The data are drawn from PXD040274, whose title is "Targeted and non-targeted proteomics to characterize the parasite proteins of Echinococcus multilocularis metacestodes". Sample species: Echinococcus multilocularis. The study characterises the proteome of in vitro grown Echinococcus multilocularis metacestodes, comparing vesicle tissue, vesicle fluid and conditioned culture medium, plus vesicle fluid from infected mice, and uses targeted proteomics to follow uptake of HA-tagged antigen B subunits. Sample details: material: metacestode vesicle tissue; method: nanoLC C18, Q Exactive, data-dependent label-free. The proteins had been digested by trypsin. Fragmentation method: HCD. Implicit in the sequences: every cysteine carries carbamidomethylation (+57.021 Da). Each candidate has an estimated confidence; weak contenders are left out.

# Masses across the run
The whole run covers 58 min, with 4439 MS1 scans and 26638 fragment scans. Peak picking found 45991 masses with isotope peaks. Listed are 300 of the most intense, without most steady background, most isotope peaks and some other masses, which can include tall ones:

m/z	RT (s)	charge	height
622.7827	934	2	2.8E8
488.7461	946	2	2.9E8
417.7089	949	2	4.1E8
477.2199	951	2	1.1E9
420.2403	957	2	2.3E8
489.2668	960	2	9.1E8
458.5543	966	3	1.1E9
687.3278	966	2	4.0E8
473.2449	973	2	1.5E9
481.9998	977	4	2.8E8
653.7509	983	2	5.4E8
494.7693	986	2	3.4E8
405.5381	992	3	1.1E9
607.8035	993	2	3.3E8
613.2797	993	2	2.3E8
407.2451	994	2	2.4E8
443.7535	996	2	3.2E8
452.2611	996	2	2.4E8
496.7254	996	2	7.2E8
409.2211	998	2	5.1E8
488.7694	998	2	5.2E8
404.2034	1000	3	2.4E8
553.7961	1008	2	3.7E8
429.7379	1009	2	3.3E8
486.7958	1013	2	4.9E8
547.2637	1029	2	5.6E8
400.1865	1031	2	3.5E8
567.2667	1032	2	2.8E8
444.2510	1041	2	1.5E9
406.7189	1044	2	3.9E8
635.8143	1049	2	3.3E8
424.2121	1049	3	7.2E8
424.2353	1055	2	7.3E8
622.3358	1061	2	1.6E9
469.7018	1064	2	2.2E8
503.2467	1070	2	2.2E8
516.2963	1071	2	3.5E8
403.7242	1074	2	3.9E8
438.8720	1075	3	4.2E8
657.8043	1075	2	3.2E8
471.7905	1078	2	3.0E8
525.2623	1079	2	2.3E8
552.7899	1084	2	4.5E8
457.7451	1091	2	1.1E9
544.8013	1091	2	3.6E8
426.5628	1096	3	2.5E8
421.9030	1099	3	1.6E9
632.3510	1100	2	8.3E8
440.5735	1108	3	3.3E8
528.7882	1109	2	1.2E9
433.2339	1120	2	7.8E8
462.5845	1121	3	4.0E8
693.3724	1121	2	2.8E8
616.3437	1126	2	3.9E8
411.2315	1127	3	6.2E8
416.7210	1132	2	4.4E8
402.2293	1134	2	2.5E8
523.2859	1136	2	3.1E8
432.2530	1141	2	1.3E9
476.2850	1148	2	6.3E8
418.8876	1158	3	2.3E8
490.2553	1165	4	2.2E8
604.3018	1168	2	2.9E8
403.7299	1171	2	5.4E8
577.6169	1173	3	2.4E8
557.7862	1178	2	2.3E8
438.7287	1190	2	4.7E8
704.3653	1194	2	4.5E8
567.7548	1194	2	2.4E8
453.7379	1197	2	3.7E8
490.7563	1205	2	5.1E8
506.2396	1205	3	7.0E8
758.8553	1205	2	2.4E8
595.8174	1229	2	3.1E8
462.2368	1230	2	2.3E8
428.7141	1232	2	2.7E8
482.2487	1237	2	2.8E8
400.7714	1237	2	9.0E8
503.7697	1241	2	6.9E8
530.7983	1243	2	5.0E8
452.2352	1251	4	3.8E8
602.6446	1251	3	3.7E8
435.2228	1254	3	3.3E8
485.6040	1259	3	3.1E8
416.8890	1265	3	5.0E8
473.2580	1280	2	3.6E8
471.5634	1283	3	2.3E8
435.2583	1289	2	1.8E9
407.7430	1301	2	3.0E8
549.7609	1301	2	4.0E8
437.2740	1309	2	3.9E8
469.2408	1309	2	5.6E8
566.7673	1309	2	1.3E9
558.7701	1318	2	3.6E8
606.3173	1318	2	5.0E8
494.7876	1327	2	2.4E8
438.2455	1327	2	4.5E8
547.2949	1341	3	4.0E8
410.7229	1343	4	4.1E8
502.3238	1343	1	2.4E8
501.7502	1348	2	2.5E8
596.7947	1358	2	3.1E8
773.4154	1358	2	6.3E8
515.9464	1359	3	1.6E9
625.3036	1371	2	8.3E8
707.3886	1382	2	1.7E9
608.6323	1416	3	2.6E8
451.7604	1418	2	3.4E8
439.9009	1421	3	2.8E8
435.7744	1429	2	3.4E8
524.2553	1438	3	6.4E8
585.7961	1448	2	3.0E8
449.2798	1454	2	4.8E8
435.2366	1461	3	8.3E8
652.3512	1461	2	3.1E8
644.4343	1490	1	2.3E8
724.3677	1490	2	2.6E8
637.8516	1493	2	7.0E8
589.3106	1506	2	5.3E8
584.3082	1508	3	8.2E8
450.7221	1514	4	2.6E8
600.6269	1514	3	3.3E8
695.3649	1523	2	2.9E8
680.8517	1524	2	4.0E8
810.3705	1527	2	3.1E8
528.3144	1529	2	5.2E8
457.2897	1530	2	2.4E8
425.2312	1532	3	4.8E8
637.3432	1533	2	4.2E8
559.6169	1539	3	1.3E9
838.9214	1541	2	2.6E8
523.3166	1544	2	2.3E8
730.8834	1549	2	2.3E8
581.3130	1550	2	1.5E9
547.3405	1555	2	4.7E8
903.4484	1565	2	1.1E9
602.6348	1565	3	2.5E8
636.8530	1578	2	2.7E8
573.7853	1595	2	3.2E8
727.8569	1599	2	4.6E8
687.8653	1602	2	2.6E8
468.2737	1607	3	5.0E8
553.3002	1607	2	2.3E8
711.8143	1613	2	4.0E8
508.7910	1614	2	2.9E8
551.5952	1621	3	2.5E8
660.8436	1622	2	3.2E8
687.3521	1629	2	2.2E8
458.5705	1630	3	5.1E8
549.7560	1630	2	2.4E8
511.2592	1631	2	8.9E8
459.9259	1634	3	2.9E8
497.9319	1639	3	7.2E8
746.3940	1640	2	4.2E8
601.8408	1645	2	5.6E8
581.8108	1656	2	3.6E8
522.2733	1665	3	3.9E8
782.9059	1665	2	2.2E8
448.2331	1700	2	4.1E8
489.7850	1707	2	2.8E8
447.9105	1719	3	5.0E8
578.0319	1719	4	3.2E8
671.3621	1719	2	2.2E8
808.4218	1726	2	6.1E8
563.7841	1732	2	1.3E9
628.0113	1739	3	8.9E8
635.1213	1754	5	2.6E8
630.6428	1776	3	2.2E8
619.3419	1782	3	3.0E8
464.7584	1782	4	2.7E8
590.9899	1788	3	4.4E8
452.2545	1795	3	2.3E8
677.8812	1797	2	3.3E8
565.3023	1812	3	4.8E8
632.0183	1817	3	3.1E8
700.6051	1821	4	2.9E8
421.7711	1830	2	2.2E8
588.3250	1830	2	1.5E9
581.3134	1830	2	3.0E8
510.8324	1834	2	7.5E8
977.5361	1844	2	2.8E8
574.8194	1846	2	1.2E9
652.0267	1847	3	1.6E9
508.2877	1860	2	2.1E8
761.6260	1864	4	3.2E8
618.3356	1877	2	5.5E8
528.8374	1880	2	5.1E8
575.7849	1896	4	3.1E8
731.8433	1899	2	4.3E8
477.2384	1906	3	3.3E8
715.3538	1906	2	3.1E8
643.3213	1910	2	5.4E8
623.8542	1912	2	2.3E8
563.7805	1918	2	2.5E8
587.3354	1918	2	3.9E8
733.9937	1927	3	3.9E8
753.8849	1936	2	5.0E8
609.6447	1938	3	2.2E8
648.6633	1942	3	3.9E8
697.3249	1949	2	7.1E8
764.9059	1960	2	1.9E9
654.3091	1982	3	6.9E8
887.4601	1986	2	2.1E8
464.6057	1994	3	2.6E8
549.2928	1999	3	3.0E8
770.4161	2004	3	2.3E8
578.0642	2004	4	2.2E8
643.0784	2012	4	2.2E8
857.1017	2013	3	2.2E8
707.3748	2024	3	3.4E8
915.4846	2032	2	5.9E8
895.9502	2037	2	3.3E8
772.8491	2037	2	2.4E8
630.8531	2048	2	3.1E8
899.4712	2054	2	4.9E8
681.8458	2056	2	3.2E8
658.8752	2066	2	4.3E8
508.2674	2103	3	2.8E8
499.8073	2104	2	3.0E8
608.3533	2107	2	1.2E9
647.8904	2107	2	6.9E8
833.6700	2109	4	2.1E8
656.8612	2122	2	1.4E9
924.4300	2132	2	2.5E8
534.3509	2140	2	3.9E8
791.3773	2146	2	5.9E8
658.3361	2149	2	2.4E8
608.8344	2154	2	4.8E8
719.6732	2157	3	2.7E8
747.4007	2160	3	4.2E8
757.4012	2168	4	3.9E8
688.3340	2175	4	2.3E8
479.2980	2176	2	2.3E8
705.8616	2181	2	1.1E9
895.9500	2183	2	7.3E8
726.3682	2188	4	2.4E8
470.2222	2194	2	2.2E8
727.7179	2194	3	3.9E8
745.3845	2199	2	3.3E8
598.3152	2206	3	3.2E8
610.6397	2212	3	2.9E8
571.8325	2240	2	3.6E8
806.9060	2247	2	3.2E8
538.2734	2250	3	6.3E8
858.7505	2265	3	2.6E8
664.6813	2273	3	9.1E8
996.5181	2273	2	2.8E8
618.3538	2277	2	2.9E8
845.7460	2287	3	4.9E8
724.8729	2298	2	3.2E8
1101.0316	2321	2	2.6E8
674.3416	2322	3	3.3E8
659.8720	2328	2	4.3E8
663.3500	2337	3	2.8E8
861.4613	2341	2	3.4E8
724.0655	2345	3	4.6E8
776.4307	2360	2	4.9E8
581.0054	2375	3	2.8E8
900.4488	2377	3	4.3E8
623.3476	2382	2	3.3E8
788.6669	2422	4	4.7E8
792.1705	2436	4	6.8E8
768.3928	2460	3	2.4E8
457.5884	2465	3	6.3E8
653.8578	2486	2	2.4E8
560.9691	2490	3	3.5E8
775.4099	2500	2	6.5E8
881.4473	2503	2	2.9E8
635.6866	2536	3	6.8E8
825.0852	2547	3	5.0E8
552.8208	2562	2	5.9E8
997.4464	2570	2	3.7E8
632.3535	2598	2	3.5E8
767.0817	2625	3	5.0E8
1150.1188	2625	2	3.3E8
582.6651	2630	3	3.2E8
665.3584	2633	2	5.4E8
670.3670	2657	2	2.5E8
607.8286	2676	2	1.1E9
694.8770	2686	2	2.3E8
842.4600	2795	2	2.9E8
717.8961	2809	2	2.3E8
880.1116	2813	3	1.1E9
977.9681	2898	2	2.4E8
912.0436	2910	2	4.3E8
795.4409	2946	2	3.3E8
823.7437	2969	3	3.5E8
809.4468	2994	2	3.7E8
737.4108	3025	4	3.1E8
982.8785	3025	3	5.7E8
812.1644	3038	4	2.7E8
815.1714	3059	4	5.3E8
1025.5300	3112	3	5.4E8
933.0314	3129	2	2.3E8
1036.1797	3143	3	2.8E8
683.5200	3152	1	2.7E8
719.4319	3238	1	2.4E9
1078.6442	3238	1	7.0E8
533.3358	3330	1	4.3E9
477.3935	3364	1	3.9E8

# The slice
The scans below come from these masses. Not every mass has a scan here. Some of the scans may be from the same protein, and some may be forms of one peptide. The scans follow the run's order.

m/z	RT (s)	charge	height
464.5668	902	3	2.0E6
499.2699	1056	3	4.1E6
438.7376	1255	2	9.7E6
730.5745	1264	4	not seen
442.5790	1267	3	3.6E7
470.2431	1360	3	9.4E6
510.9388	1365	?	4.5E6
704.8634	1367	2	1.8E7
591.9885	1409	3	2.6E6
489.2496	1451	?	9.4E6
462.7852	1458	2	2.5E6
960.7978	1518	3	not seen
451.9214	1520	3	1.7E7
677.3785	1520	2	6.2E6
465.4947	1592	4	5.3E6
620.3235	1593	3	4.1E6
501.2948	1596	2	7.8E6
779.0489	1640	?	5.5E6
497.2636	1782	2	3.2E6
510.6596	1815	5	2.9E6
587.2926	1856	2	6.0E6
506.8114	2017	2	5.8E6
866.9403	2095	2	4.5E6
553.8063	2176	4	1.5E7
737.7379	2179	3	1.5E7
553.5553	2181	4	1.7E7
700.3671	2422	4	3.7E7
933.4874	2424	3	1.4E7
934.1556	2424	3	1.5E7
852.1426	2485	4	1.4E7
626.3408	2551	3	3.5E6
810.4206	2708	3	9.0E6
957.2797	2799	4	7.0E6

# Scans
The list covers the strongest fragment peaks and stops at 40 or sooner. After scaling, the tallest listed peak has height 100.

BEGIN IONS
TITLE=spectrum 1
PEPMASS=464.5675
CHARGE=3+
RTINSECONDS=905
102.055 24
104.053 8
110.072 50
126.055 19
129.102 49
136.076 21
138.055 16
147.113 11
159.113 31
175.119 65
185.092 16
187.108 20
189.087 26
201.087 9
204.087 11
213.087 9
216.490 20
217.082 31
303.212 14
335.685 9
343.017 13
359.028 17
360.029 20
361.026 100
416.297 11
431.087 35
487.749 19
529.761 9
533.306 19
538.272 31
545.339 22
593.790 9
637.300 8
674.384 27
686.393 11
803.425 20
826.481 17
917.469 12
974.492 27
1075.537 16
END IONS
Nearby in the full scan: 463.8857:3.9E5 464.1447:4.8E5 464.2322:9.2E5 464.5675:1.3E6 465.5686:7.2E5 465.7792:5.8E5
Rank 1: VSETGNEEEIKR via the M+1 peak
Chance of being right: 99%
Source protein: ATP binding cassette sub family E (EmuJ_001052900, A0A068YE03)
Peak assignments: y1 at 175.119; y2 at 303.212; y3 at 416.297; y4 at 545.339; y5 at 674.384; y6 at 803.425; y7 at 917.469; y8 at 974.492; y8^2 at 487.749; y9 at 1075.537; y9^2 at 538.272; b2 at 187.108; y9-NH3^2 at 529.761; y10-H2O^2 at 593.790; y11-H2O^2 at 637.300; a2 at 159.113; Imm-E at 102.055

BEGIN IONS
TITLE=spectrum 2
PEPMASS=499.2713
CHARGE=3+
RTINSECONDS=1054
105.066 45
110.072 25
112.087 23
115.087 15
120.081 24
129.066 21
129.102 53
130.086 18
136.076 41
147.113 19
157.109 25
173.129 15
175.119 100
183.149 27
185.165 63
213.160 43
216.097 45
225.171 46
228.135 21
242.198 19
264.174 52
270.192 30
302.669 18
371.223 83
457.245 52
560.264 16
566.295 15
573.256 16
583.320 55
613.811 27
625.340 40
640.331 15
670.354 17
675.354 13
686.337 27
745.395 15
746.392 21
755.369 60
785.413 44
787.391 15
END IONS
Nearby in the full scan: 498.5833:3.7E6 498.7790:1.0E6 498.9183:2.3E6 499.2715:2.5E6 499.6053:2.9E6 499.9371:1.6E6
Rank 1: RIPTDGDVDRPVR
Chance of being right: 99%
Source protein: Nucleolin (EmuJ_000074100, A0A087VXT4)
Peak assignments: y1 at 175.119; y4^2 at 264.174; y6^2 at 371.223; y8^2 at 457.245; y11^2 at 613.811; y12^2 at 670.354; b2 at 270.192; b5 at 583.320; b7 at 755.369; y1-H2O at 157.109; y5-NH3 at 625.340; b5-NH3 at 566.295; a2 at 242.198; Imm-R-NH3 at 112.087

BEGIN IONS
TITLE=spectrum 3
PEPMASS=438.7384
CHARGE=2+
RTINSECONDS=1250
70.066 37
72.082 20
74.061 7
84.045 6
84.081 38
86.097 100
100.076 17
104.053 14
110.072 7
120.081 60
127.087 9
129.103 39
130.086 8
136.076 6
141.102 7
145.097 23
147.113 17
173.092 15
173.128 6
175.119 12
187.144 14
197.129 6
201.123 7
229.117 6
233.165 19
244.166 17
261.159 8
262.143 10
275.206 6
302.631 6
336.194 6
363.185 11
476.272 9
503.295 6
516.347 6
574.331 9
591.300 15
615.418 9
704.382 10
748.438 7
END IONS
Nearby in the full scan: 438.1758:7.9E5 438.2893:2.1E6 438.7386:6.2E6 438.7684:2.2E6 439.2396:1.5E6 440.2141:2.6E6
Rank 1: ATLDLTDK
Chance of being right: 99%
Source protein: Superoxide dismutase [Cu-Zn] (A0A068Y2L5)
Peak assignments: y1 at 147.113; y2 at 262.143; y3 at 363.185; y4 at 476.272; y5 at 591.300; y6 at 704.382; b2 at 173.092; y1-H2O at 129.103; y1-NH3 at 130.086; a2 at 145.097; Imm-T at 74.061; Imm-K-NH3 at 84.081; Imm-L/I at 86.097

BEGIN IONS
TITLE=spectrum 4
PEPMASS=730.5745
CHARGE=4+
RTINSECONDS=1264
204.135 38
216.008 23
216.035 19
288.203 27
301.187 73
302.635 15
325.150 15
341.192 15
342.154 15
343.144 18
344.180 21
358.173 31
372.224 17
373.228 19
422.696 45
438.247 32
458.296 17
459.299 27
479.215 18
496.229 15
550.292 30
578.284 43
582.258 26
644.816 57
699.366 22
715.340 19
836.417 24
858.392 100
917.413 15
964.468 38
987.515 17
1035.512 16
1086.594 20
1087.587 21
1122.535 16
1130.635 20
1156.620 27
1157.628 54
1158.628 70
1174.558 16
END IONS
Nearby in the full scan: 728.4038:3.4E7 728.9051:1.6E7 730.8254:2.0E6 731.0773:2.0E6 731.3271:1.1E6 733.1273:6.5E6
Rank 1: HGFHVHEFGDTTNGCTSAGAHFNPHGK
Chance of being right: 99%
Source protein: Superoxide dismutase [Cu-Zn] (A0A068Y2L5)
Peak assignments: y2 at 204.135; y3 at 341.192; y4 at 438.247; y6 at 699.366; y7 at 836.417; y9 at 964.468; y10 at 1035.512; y11 at 1122.535; b3 at 342.154; b4 at 479.215; b5 at 578.284; b6 at 715.340; b6^2 at 358.173; b7^2 at 422.696; b8^2 at 496.229; b10^2 at 582.258; a5 at 550.292

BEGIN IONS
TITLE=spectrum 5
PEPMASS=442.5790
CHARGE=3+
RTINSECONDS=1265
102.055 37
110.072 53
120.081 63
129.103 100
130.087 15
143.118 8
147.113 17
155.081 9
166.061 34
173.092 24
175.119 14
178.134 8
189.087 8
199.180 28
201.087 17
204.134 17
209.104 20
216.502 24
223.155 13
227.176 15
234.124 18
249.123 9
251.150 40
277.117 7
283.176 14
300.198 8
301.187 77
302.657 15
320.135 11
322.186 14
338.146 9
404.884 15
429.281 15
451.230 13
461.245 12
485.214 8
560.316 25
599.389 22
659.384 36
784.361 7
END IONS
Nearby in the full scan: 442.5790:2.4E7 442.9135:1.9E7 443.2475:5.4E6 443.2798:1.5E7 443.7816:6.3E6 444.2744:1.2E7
Rank 1: IHAEFEGLKPGK
Chance of being right: 99%
Source protein: Superoxide dismutase [Cu-Zn] (A0A068Y2L5)
Peak assignments: y1 at 147.113; y2 at 204.134; y3 at 301.187; y4 at 429.281; y6 at 599.389; y6^2 at 300.198; y11^3 at 404.884; b2 at 251.150; b3 at 322.186; b4 at 451.230; b7 at 784.361; y1-H2O at 129.103; y1-NH3 at 130.087; y3-H2O at 283.176; a2 at 223.155; internal PG at 155.081; internal AE-CO at 173.092; internal AE at 201.087; internal HA at 209.104; internal EF-CO at 249.123; internal EF at 277.117; internal HAE-H2O at 320.135; internal HAE at 338.146; internal HAEF at 485.214; Imm-E at 102.055; Imm-H at 110.072; Imm-F at 120.081

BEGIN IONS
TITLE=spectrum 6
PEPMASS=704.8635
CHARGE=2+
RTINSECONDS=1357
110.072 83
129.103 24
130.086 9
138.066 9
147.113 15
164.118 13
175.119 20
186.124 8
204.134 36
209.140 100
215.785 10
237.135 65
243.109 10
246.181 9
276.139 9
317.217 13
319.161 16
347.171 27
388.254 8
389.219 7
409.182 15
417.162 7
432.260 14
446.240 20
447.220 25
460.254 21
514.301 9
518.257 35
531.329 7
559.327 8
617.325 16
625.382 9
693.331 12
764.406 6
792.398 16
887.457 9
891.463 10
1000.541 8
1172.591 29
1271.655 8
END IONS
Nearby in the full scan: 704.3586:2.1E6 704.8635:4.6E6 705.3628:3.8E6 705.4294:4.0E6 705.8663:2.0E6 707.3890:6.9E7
Rank 1: HVGDLGNVVAGADGK
Chance of being right: 99%
Source protein: Superoxide dismutase [Cu-Zn] (A0A068Y2L5)
Peak assignments: y1 at 147.113; y2 at 204.134; y3 at 319.161; y5 at 447.220; y6 at 518.257; y7 at 617.325; y10 at 887.457; y11 at 1000.541; y13 at 1172.591; y14 at 1271.655; b2 at 237.135; b4 at 409.182; b7 at 693.331; b7^2 at 347.171; b8 at 792.398; b9 at 891.463; b9^2 at 446.240; y1-H2O at 129.103; y1-NH3 at 130.086; y2-H2O at 186.124; a2 at 209.140; a8 at 764.406; Imm-H at 110.072

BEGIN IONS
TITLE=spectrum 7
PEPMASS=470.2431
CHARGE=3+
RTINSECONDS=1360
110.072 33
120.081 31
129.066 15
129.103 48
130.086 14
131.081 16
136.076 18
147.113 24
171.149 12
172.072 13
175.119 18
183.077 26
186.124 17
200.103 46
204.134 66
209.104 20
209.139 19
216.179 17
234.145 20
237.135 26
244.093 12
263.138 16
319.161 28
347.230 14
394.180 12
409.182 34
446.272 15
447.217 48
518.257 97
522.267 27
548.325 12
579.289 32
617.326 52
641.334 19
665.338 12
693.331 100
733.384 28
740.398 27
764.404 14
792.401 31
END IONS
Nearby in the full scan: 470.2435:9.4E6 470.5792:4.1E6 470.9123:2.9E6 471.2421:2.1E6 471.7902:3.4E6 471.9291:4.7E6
Same neutral mass as scan 6, at another charge and at about the same time. The peaks in common include scan 6's b7, b8, y1, y2, y3, y5, y6 and y7.
Rank 1: HVGDLGNVVAGADGK
Chance of being right: 99%
Source protein: Superoxide dismutase [Cu-Zn] (A0A068Y2L5)
Peak assignments: y1 at 147.113; y2 at 204.134; y3 at 319.161; y5 at 447.217; y6 at 518.257; y7 at 617.326; b2 at 237.135; b4 at 409.182; b5 at 522.267; b6 at 579.289; b7 at 693.331; b8 at 792.401; y1-H2O at 129.103; y1-NH3 at 130.086; y2-H2O at 186.124; a2 at 209.139; a7 at 665.338; a8 at 764.404; internal AG at 129.066; internal GN at 172.072; internal AGA at 200.103; internal GAD at 244.093; Imm-H at 110.072

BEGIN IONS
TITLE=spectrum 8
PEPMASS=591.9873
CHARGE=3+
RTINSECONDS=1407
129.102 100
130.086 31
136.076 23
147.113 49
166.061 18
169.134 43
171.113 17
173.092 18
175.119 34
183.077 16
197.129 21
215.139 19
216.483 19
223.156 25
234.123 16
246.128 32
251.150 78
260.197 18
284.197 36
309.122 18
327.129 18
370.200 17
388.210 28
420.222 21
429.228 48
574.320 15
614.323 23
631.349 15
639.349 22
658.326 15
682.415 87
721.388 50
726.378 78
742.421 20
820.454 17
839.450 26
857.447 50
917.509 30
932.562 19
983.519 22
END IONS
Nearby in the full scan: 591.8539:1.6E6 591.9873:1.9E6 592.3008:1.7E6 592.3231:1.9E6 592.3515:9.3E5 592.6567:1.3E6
Rank 1: IRDQTKDPVFDQALK
Chance of being right: 99%
Source protein: Prosaposin a preproprotein (EmuJ_000733100, A0A068Y936)
Peak assignments: y1 at 147.113; y2 at 260.197; y5 at 574.320; y6 at 721.388; y7 at 820.454; y8 at 917.509; y11^2 at 631.349; b5 at 614.323; b6 at 742.421; b7 at 857.447; b7^2 at 429.228; y1-H2O at 129.102; y1-NH3 at 130.086; b7-H2O^2 at 420.222

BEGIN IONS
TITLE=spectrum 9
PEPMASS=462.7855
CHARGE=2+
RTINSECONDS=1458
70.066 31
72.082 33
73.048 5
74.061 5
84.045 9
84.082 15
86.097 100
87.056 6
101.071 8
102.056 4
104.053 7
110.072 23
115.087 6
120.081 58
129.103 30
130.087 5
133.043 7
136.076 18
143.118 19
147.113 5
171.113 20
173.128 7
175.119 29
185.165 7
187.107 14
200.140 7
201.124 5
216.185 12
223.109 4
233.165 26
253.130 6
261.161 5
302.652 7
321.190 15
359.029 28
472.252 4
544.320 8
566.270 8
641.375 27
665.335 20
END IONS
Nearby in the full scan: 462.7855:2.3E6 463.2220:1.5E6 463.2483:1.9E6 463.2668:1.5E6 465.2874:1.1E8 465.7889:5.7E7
Rank 1: AVIPNAALR
Chance of being right: 98%
Source protein: Membrane associated phosphatidylinositol (EmuJ_001000600, A0A068YJD0)
Peak assignments: y1 at 175.119; y5 at 544.320; y6 at 641.375; y6^2 at 321.190; b2 at 171.113; a2 at 143.118; Imm-P at 70.066; Imm-V at 72.082; Imm-L/I at 86.097; Imm-N at 87.056

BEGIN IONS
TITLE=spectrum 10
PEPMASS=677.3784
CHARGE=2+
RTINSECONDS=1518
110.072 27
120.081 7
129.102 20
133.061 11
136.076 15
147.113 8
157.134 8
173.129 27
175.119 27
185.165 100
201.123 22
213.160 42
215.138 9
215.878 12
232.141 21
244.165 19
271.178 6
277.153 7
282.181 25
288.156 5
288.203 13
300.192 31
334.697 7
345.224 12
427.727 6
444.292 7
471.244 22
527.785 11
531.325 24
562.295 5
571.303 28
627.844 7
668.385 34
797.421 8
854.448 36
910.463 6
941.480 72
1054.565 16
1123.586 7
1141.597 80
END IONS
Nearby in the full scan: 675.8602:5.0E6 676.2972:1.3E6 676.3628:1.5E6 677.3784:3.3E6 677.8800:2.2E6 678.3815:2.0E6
Rank 1: VISLSGEHSVIGR
Chance of being right: 99%
Source protein: Superoxide dismutase [Cu-Zn] (A0A068Y2L5)
Peak assignments: y1 at 175.119; y2 at 232.141; y3 at 345.224; y4 at 444.292; y5 at 531.325; y6 at 668.385; y6^2 at 334.697; y7 at 797.421; y8 at 854.448; y8^2 at 427.727; y9 at 941.480; y9^2 at 471.244; y10 at 1054.565; y10^2 at 527.785; y11 at 1141.597; y11^2 at 571.303; y12^2 at 627.844; b2 at 213.160; b3 at 300.192; b9 at 910.463; y11-H2O at 1123.586; y11-H2O^2 at 562.295; b3-H2O at 282.181; a2 at 185.165; internal IS-CO at 173.129; internal IS at 201.123; internal SLS at 288.156; Imm-H at 110.072

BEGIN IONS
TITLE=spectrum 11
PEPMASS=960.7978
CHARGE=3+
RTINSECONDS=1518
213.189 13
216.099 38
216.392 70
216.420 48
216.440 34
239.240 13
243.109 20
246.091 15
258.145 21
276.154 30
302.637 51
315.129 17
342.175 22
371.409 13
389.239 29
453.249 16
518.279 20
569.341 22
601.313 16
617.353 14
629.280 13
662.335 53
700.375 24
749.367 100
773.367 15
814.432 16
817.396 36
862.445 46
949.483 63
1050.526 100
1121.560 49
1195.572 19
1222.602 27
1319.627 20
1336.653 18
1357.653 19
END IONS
Rank 1: VKNQVMNTNAEQGENTATSLSGSEIEK via the M+1 peak
Chance of being right: 98%
Source protein: Nucleolin (EmuJ_000074100, A0A087VXT4)
Peak assignments: y2 at 276.154; y3 at 389.239; y4 at 518.279; y6 at 662.335; y7 at 749.367; y8 at 862.445; y9 at 949.483; y10 at 1050.526; y11 at 1121.560; y12 at 1222.602; y13 at 1336.653; b5 at 569.341; b6 at 700.375; b7 at 814.432; b12 at 1357.653; y2-H2O at 258.145; y13-NH3 at 1319.627; y16-NH3^2 at 817.396; b4-NH3 at 453.249; b6-NH3^2 at 342.175; internal NT at 216.099; internal NQ at 243.109; internal MN at 246.091; internal NAE at 315.129

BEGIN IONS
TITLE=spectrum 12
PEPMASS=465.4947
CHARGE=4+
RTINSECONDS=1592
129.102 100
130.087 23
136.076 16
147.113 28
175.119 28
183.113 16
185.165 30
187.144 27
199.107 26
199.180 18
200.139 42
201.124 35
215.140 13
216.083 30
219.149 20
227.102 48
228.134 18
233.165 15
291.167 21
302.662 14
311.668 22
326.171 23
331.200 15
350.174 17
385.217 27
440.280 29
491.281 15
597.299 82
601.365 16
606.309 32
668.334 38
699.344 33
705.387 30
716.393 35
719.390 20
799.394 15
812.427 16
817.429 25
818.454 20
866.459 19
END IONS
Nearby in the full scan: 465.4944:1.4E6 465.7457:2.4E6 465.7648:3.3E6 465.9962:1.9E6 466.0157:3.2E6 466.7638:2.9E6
Rank 1: IRDPDAPEVFIDDTKK
Chance of being right: 99%
Source protein: Aryl hydrocarbon receptor interacting (EmuJ_000202000, A0A087W0W7)
Peak assignments: y1 at 147.113; y4 at 491.281; y5 at 606.309; y6 at 719.390; y7 at 866.459; b3 at 385.217; b5 at 597.299; b6 at 668.334; y1-H2O at 129.102; y1-NH3 at 130.087; internal PEV at 326.171

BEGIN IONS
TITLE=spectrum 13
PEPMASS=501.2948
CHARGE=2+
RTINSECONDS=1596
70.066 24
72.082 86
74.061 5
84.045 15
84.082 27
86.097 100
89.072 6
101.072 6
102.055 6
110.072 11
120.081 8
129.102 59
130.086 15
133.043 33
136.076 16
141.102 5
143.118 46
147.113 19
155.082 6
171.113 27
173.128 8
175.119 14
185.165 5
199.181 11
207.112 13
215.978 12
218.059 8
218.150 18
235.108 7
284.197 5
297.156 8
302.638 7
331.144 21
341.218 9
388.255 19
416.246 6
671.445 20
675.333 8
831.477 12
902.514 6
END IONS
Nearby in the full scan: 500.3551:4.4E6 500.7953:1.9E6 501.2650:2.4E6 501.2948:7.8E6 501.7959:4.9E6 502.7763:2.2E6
Rank 1: VACGIIGIAK
Chance of being right: 99%
Source protein: Superoxide dismutase [Cu-Zn] (A0A068Y2L5)
Peak assignments: y1 at 147.113; y2 at 218.150; y4 at 388.255; y7 at 671.445; y8 at 831.477; y8^2 at 416.246; y9 at 902.514; b2 at 171.113; b3 at 331.144; y1-H2O at 129.102; y1-NH3 at 130.086; a2 at 143.118; internal CG at 218.059; internal GII at 284.197; internal GIIG at 341.218; Imm-V at 72.082; Imm-K-NH3 at 84.082; Imm-L/I at 86.097; Imm-C(cam) at 133.043

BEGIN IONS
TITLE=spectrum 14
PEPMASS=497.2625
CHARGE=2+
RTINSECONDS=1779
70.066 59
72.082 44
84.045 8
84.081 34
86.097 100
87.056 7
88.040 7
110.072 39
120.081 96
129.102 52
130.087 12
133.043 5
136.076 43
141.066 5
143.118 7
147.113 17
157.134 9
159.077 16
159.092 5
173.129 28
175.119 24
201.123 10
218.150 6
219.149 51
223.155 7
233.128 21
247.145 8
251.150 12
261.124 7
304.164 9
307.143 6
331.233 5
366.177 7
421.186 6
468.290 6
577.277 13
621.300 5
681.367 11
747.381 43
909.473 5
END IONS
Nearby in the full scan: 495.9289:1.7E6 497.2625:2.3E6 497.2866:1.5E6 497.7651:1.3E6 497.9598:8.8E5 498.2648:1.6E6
Rank 1: FVGICIER
Chance of being right: 99%
Source protein: Large ribosomal subunit protein bL19m (EmuJ_000432000, A0A068XXE9)
Peak assignments: y1 at 175.119; y6 at 747.381; b2 at 247.145; b3 at 304.164; b5 at 577.277; a2 at 219.149; Imm-V at 72.082; Imm-E-H2O at 84.045; Imm-L/I at 86.097; Imm-F at 120.081; Imm-C(cam) at 133.043

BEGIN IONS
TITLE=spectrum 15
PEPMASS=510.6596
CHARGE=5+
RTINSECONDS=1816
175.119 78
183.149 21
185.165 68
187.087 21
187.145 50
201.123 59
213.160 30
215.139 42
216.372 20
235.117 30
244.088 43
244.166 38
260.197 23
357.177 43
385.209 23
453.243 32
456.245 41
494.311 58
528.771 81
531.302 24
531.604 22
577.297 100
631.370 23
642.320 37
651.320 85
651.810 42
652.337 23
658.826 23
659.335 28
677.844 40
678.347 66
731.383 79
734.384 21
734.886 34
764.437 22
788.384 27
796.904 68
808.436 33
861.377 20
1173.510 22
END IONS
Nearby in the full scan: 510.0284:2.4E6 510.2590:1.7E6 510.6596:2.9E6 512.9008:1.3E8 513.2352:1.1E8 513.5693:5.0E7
Rank 1: ITPAEENTVMGEVDRHHTELLR via the M+2 peak
Chance of being right: 90%
Source protein: Large ribosomal subunit protein bL19m (EmuJ_000432000, A0A068XXE9)
Peak assignments: y1 at 175.119; y8^2 at 531.302; y12^2 at 731.383; y13^2 at 796.904; y13^3 at 531.604; b2 at 215.139; y13-NH3^2 at 788.384; a2 at 187.145

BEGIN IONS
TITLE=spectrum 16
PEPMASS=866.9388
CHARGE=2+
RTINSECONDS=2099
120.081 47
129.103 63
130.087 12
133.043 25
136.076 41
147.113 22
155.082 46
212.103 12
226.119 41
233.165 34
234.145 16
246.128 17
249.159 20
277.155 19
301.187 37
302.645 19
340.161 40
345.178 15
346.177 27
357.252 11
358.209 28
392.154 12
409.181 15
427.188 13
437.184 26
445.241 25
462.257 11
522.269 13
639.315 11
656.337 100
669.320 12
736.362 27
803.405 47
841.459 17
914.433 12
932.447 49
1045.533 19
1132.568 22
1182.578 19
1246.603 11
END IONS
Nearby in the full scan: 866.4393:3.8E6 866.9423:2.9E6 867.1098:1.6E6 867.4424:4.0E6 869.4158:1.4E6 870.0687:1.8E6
Rank 1: LFPGANSIEFPNSGPGK via the M+1 peak
Chance of being right: 99%
Source protein: Nucleolin (EmuJ_000074100, A0A087VXT4)
Peak assignments: y1 at 147.113; y3 at 301.187; y5 at 445.241; y7 at 656.337; y8 at 803.405; y9 at 932.447; y10 at 1045.533; y11 at 1132.568; y12 at 1246.603; y15^2 at 736.362; b3 at 358.209; y1-H2O at 129.103; y1-NH3 at 130.087; y7-NH3 at 639.315; y9-H2O at 914.433; a2 at 233.165; internal PG at 155.082; internal PN at 212.103; internal PGA at 226.119; internal PGAN at 340.161; Imm-F at 120.081

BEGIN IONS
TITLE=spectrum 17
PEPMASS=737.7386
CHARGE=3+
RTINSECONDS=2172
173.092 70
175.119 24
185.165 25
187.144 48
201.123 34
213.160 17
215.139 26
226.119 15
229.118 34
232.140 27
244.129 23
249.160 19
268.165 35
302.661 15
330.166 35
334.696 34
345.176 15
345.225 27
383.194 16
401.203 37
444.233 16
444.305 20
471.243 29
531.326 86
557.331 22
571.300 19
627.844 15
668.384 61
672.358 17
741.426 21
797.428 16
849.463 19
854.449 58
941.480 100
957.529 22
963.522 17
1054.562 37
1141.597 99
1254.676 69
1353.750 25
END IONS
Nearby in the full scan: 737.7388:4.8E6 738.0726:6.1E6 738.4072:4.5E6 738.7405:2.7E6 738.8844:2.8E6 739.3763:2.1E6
Compared with scan 10, the neutral mass is about 857.45 Da heavier. Shared peaks include scan 10's y7, y8, y9, y9^2, y10, y11, y11^2 and y12^2.
Rank 1: ATLDLTDKVISLSGEHSVIGR
Chance of being right: 99%
Source protein: Superoxide dismutase [Cu-Zn] (A0A068Y2L5)
Peak assignments: y1 at 175.119; y2 at 232.140; y3 at 345.225; y5 at 531.326; y6 at 668.384; y6^2 at 334.696; y7 at 797.428; y8 at 854.449; y9 at 941.480; y9^2 at 471.243; y10 at 1054.562; y11 at 1141.597; y11^2 at 571.300; y12 at 1254.676; y12^2 at 627.844; y13 at 1353.750; y14^2 at 741.426; y16^2 at 849.463; y18^2 at 963.522; b2 at 173.092; b4 at 401.203; b9 at 957.529; b3-H2O at 268.165; b4-H2O at 383.194; internal VI-CO at 185.165; internal TL-CO at 187.144; internal IS at 201.123; internal VI at 213.160; internal TL at 215.139; internal LD at 229.118; internal DK at 244.129; internal TLD at 330.166; internal TDK at 345.176

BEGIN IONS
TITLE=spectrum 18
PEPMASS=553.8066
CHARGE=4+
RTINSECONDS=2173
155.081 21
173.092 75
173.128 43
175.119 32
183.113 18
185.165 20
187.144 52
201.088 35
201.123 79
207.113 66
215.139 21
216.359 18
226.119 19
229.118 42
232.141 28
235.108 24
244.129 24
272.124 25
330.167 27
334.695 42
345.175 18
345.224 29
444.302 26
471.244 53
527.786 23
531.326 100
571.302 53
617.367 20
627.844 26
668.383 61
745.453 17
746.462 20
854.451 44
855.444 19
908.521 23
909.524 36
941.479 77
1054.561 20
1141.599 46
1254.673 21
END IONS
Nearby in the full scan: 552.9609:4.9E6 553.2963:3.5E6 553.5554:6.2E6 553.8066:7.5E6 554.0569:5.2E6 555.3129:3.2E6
Rank 1: ATLDLTDKVISLSGEHSVIGR via the M+1 peak
Chance of being right: 99%
Source protein: Superoxide dismutase [Cu-Zn] (A0A068Y2L5)
Peak assignments: y1 at 175.119; y2 at 232.141; y3 at 345.224; y5 at 531.326; y6 at 668.383; y6^2 at 334.695; y8 at 854.451; y9 at 941.479; y9^2 at 471.244; y10 at 1054.561; y10^2 at 527.786; y11 at 1141.599; y11^2 at 571.302; y12 at 1254.673; y12^2 at 627.844; b2 at 173.092; b2-H2O at 155.081; internal IS-CO at 173.128; internal IS-H2O at 183.113; internal TL-CO at 187.144; internal IS at 201.123; internal TL at 215.139; internal LD at 229.118; internal DK at 244.129; internal TLD at 330.167; internal TDK at 345.175

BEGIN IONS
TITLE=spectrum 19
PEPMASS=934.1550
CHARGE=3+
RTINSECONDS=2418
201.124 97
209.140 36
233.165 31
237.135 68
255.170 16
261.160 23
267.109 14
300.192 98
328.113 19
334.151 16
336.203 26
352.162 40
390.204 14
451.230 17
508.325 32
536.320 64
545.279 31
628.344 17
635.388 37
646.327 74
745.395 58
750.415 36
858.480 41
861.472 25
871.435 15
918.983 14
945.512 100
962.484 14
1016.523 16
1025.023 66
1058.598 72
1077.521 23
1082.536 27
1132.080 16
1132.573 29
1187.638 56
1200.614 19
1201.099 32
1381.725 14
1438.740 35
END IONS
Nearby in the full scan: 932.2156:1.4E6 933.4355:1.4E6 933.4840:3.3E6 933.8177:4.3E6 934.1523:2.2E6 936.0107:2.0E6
Rank 1: SLVVHVDPDDLGLGGHELSLVTGNAGAR via the M+2 peak
Chance of being right: 99%
Source protein: Superoxide dismutase [Cu-Zn] (A0A068Y2L5)
Peak assignments: y6 at 545.279; y7 at 646.327; y8 at 745.395; y9 at 858.480; y10 at 945.512; y11 at 1058.598; y12 at 1187.638; y14 at 1381.725; y15 at 1438.740; y18^2 at 861.472; y19^2 at 918.983; y21^2 at 1025.023; y22^2 at 1082.536; y23^2 at 1132.080; b2 at 201.124; b3 at 300.192; b5 at 536.320; b6 at 635.388; b7 at 750.415; b10 at 1077.521; a5 at 508.325; internal VH-CO at 209.140; internal VH at 237.135; internal HE at 267.109; internal DPD at 328.113; internal VVH at 336.203; internal HVD at 352.162; internal VHVD at 451.230; y23^2+i at 1132.573

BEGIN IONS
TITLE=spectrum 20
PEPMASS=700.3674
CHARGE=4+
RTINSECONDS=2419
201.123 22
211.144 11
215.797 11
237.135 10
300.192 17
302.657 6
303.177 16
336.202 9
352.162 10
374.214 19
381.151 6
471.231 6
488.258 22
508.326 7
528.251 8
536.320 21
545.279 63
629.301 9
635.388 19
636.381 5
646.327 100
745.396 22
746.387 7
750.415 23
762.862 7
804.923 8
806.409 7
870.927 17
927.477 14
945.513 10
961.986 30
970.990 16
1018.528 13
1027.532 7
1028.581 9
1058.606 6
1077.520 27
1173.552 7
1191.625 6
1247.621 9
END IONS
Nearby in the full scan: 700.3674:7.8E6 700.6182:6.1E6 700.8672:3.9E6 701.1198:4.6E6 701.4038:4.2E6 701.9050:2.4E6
Rank 1: SLVVHVDPDDLGLGGHELSLVTGNAGAR
Chance of being right: 99%
Source protein: Superoxide dismutase [Cu-Zn] (A0A068Y2L5)
Peak assignments: y3 at 303.177; y4 at 374.214; y5 at 488.258; y6 at 545.279; y7 at 646.327; y8 at 745.396; y10 at 945.513; y17^2 at 804.923; b2 at 201.123; b3 at 300.192; b5 at 536.320; b6 at 635.388; b7 at 750.415; b10 at 1077.520; b12 at 1247.621; b16^2 at 806.409; b17^2 at 870.927; b18^2 at 927.477; b19^2 at 970.990; b20^2 at 1027.532; y5-NH3 at 471.231; y6-NH3 at 528.251; y7-NH3 at 629.301; b19-H2O^2 at 961.986; b20-H2O^2 at 1018.528; a5 at 508.326; internal VH at 237.135; internal VVH at 336.202; internal HVD at 352.162; internal GGHE at 381.151

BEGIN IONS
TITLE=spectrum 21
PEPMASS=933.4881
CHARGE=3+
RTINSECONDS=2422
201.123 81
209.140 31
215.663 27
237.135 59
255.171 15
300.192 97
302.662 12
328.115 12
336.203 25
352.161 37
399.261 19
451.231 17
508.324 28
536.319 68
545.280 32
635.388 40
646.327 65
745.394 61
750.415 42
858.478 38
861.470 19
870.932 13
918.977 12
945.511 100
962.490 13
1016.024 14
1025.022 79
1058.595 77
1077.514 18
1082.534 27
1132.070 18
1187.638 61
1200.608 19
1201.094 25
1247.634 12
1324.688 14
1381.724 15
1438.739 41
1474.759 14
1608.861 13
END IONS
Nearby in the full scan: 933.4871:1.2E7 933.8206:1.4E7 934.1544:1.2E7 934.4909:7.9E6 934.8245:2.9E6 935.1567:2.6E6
The same neutral mass as scan 20, at another charge and at about the same time. The peaks in common include that scan's b7, b10, b12, b17^2, y6, y7, y8 and y10.
Rank 1: SLVVHVDPDDLGLGGHELSLVTGNAGAR
Chance of being right: 99%
Source protein: Superoxide dismutase [Cu-Zn] (A0A068Y2L5)
Peak assignments: y6 at 545.280; y7 at 646.327; y8 at 745.394; y9 at 858.478; y10 at 945.511; y11 at 1058.595; y12 at 1187.638; y13 at 1324.688; y14 at 1381.724; y15 at 1438.739; y18^2 at 861.470; y19^2 at 918.977; y21^2 at 1025.022; y22^2 at 1082.534; y23^2 at 1132.070; y24^2 at 1200.608; b2 at 201.123; b3 at 300.192; b4 at 399.261; b5 at 536.319; b6 at 635.388; b7 at 750.415; b9 at 962.490; b10 at 1077.514; b12 at 1247.634; b15 at 1474.759; b17^2 at 870.932; y21-H2O^2 at 1016.024; a5 at 508.324; internal VH-CO at 209.140; internal VH at 237.135; internal DPD at 328.115; internal VVH at 336.203; internal HVD at 352.161; internal VHVD at 451.231

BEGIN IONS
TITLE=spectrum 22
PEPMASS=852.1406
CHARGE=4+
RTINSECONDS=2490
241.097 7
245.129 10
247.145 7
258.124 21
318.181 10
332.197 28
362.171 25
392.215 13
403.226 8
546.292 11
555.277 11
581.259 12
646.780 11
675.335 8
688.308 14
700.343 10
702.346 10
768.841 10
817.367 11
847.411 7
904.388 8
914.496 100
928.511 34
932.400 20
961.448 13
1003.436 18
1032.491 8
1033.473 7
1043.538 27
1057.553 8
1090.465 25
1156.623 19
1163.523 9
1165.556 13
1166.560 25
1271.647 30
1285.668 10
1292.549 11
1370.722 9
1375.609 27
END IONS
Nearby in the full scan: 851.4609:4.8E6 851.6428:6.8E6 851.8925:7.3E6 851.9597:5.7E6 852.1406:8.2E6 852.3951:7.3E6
Rank 1: not identified
Some peaks fit a peptide that may have been co-isolated: AIFVDLEPTVVDEVR, 2+, precursor 851.46. Ions: b3 at 332.197; b5 at 546.292; y8 at 914.496; y9 at 1043.538; y10 at 1156.623; y11 at 1271.647; y12 at 1370.722

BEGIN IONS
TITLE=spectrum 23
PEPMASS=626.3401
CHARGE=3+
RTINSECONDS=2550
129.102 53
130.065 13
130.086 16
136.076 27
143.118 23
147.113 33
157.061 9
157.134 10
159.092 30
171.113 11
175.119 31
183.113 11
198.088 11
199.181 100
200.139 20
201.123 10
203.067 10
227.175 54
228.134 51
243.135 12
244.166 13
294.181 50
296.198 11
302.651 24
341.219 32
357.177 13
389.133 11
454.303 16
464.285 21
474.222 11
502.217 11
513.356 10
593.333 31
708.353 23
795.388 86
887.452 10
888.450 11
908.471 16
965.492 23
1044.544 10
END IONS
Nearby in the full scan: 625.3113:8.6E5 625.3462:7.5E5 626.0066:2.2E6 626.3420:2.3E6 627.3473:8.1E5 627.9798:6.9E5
Rank 1: IILNLENTGISDEGLFK via the M+1 peak
Chance of being right: 95%
Source protein: Alpha-galactosidase (EmuJ_000340400, A0A068XVE2)
Peak assignments: y1 at 147.113; y2 at 294.181; y4 at 464.285; y5 at 593.333; y6 at 708.353; y7 at 795.388; y8 at 908.471; y9 at 965.492; b2 at 227.175; b4 at 454.303; y1-H2O at 129.102; y1-NH3 at 130.086; a2 at 199.181; internal GI-CO at 143.118; internal GI at 171.113; internal IS-H2O at 183.113; internal LN-CO at 200.139; internal IS at 201.123; internal SD at 203.067; internal LN at 228.134; internal LE at 243.135; internal ILN at 341.219; internal NLE at 357.177; internal SDEG at 389.133

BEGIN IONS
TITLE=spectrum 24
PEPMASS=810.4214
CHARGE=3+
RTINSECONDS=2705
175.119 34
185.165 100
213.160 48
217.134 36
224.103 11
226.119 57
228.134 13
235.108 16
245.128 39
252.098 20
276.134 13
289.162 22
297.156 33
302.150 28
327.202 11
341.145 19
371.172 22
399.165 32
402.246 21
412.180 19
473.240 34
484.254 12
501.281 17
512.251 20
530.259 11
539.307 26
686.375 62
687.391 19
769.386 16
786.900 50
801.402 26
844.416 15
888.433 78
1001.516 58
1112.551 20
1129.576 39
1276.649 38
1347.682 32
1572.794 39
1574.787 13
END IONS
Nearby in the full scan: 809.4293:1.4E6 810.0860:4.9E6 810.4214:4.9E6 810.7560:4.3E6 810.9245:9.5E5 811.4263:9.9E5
Rank 1: VLNGPFIDPQAFQLSDFHLNR via the M+1 peak
Chance of being right: 99%
Source protein: Nucleolin (EmuJ_000074100, A0A087VXT4)
Peak assignments: y1 at 175.119; y2 at 289.162; y3 at 402.246; y4 at 539.307; y5 at 686.375; y6 at 801.402; y7 at 888.433; y8 at 1001.516; y9 at 1129.576; y10 at 1276.649; y11 at 1347.682; y13 at 1572.794; y13^2 at 786.900; y14^2 at 844.416; b2 at 213.160; b3 at 327.202; y9-NH3 at 1112.551; a2 at 185.165; internal PF-CO at 217.134; internal PQ at 226.119; internal LN at 228.134; internal PF at 245.128; internal FQ at 276.134; internal PQA at 297.156; internal GPF at 302.150; internal DPQ at 341.145; internal DPQA at 412.180; internal PFID at 473.240

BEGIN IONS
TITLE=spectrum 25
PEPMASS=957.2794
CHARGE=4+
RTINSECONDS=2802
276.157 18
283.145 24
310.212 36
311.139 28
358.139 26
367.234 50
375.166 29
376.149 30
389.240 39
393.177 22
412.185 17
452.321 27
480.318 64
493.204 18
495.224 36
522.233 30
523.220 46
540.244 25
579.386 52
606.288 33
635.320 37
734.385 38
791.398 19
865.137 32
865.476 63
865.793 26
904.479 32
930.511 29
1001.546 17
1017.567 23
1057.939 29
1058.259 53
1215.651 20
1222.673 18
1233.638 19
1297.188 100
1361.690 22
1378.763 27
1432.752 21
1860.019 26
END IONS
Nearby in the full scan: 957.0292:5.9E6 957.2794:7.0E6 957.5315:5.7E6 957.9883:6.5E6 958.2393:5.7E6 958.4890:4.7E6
Rank 1: unknown

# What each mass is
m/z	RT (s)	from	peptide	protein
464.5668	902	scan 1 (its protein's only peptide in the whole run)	VSETGNEEEIKR via the M+1 peak	ATP binding cassette sub family E (A0A068YE03) (rests on one peptide)
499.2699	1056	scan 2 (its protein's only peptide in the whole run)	RIPTDGDVDRPVR	Nucleolin (A0A087VXT4) (rests on one peptide)
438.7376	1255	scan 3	ATLDLTDK	Superoxide dismutase [Cu-Zn] (A0A068Y2L5)
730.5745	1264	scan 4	HGFHVHEFGDTTNGCTSAGAHFNPHGK	Superoxide dismutase [Cu-Zn] (A0A068Y2L5)
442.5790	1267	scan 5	IHAEFEGLKPGK	Superoxide dismutase [Cu-Zn] (A0A068Y2L5)
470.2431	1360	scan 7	HVGDLGNVVAGADGK	Superoxide dismutase [Cu-Zn] (A0A068Y2L5)
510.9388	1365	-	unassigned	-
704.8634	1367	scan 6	HVGDLGNVVAGADGK	Superoxide dismutase [Cu-Zn] (A0A068Y2L5)
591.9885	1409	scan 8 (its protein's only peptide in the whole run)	IRDQTKDPVFDQALK	Prosaposin a preproprotein (A0A068Y936) (rests on one peptide)
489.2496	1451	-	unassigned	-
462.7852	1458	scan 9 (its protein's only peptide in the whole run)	AVIPNAALR	Membrane associated phosphatidylinositol (A0A068YJD0) (rests on one peptide)
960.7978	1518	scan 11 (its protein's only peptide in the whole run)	VKNQVMNTNAEQGENTATSLSGSEIEK via the M+1 peak	Nucleolin (A0A087VXT4) (rests on one peptide)
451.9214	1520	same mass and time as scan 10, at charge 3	VISLSGEHSVIGR	Superoxide dismutase [Cu-Zn] (A0A068Y2L5)
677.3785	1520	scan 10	VISLSGEHSVIGR	Superoxide dismutase [Cu-Zn] (A0A068Y2L5)
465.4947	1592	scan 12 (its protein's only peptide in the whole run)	IRDPDAPEVFIDDTKK	Aryl hydrocarbon receptor interacting (A0A087W0W7) (rests on one peptide)
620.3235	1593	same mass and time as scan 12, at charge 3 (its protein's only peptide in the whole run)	IRDPDAPEVFIDDTKK	Aryl hydrocarbon receptor interacting (A0A087W0W7) (rests on one peptide)
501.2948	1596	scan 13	VACGIIGIAK	Superoxide dismutase [Cu-Zn] (A0A068Y2L5)
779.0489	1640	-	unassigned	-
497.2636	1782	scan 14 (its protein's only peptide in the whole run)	FVGICIER	Large ribosomal subunit protein bL19m (A0A068XXE9) (rests on one peptide)
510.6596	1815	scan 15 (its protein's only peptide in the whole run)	ITPAEENTVMGEVDRHHTELLR via the M+2 peak	Large ribosomal subunit protein bL19m (A0A068XXE9) (rests on one peptide)
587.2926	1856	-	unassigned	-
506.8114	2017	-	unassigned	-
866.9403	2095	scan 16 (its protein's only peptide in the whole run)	LFPGANSIEFPNSGPGK via the M+1 peak	Nucleolin (A0A087VXT4) (rests on one peptide)
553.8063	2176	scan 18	ATLDLTDKVISLSGEHSVIGR via the M+1 peak	Superoxide dismutase [Cu-Zn] (A0A068Y2L5)
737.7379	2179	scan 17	ATLDLTDKVISLSGEHSVIGR	Superoxide dismutase [Cu-Zn] (A0A068Y2L5)
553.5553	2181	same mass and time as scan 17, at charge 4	ATLDLTDKVISLSGEHSVIGR	Superoxide dismutase [Cu-Zn] (A0A068Y2L5)
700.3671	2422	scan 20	SLVVHVDPDDLGLGGHELSLVTGNAGAR	Superoxide dismutase [Cu-Zn] (A0A068Y2L5)
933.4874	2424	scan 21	SLVVHVDPDDLGLGGHELSLVTGNAGAR	Superoxide dismutase [Cu-Zn] (A0A068Y2L5)
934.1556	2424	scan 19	SLVVHVDPDDLGLGGHELSLVTGNAGAR via the M+2 peak	Superoxide dismutase [Cu-Zn] (A0A068Y2L5)
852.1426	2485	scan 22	unassigned	-
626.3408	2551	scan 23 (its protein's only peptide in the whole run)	IILNLENTGISDEGLFK via the M+1 peak	Alpha-galactosidase (A0A068XVE2) (rests on one peptide)
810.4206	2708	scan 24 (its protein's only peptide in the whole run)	VLNGPFIDPQAFQLSDFHLNR via the M+1 peak	Nucleolin (A0A087VXT4) (rests on one peptide)
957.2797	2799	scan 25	unassigned	-

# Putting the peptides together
- Scans 2, 11, 16 and 24: 4 peptides of Nucleolin (EmuJ_000074100, A0A087VXT4). These scans cover residues 112-132, 150-166, 212-238 and 260-272 of its 282 residues.
- Scans 3, 4, 5, 6, 7, 10, 13, 17, 18, 19, 20 and 21: 8 peptides of Superoxide dismutase [Cu-Zn] (A0A068Y2L5). These scans cover residues 28-66 and 77-150 of its 152 residues.
- Scans 14 and 15: 2 peptides of Large ribosomal subunit protein bL19m (EmuJ_000432000, A0A068XXE9). These scans cover residues 157-164 and 302-323 of its 345 residues.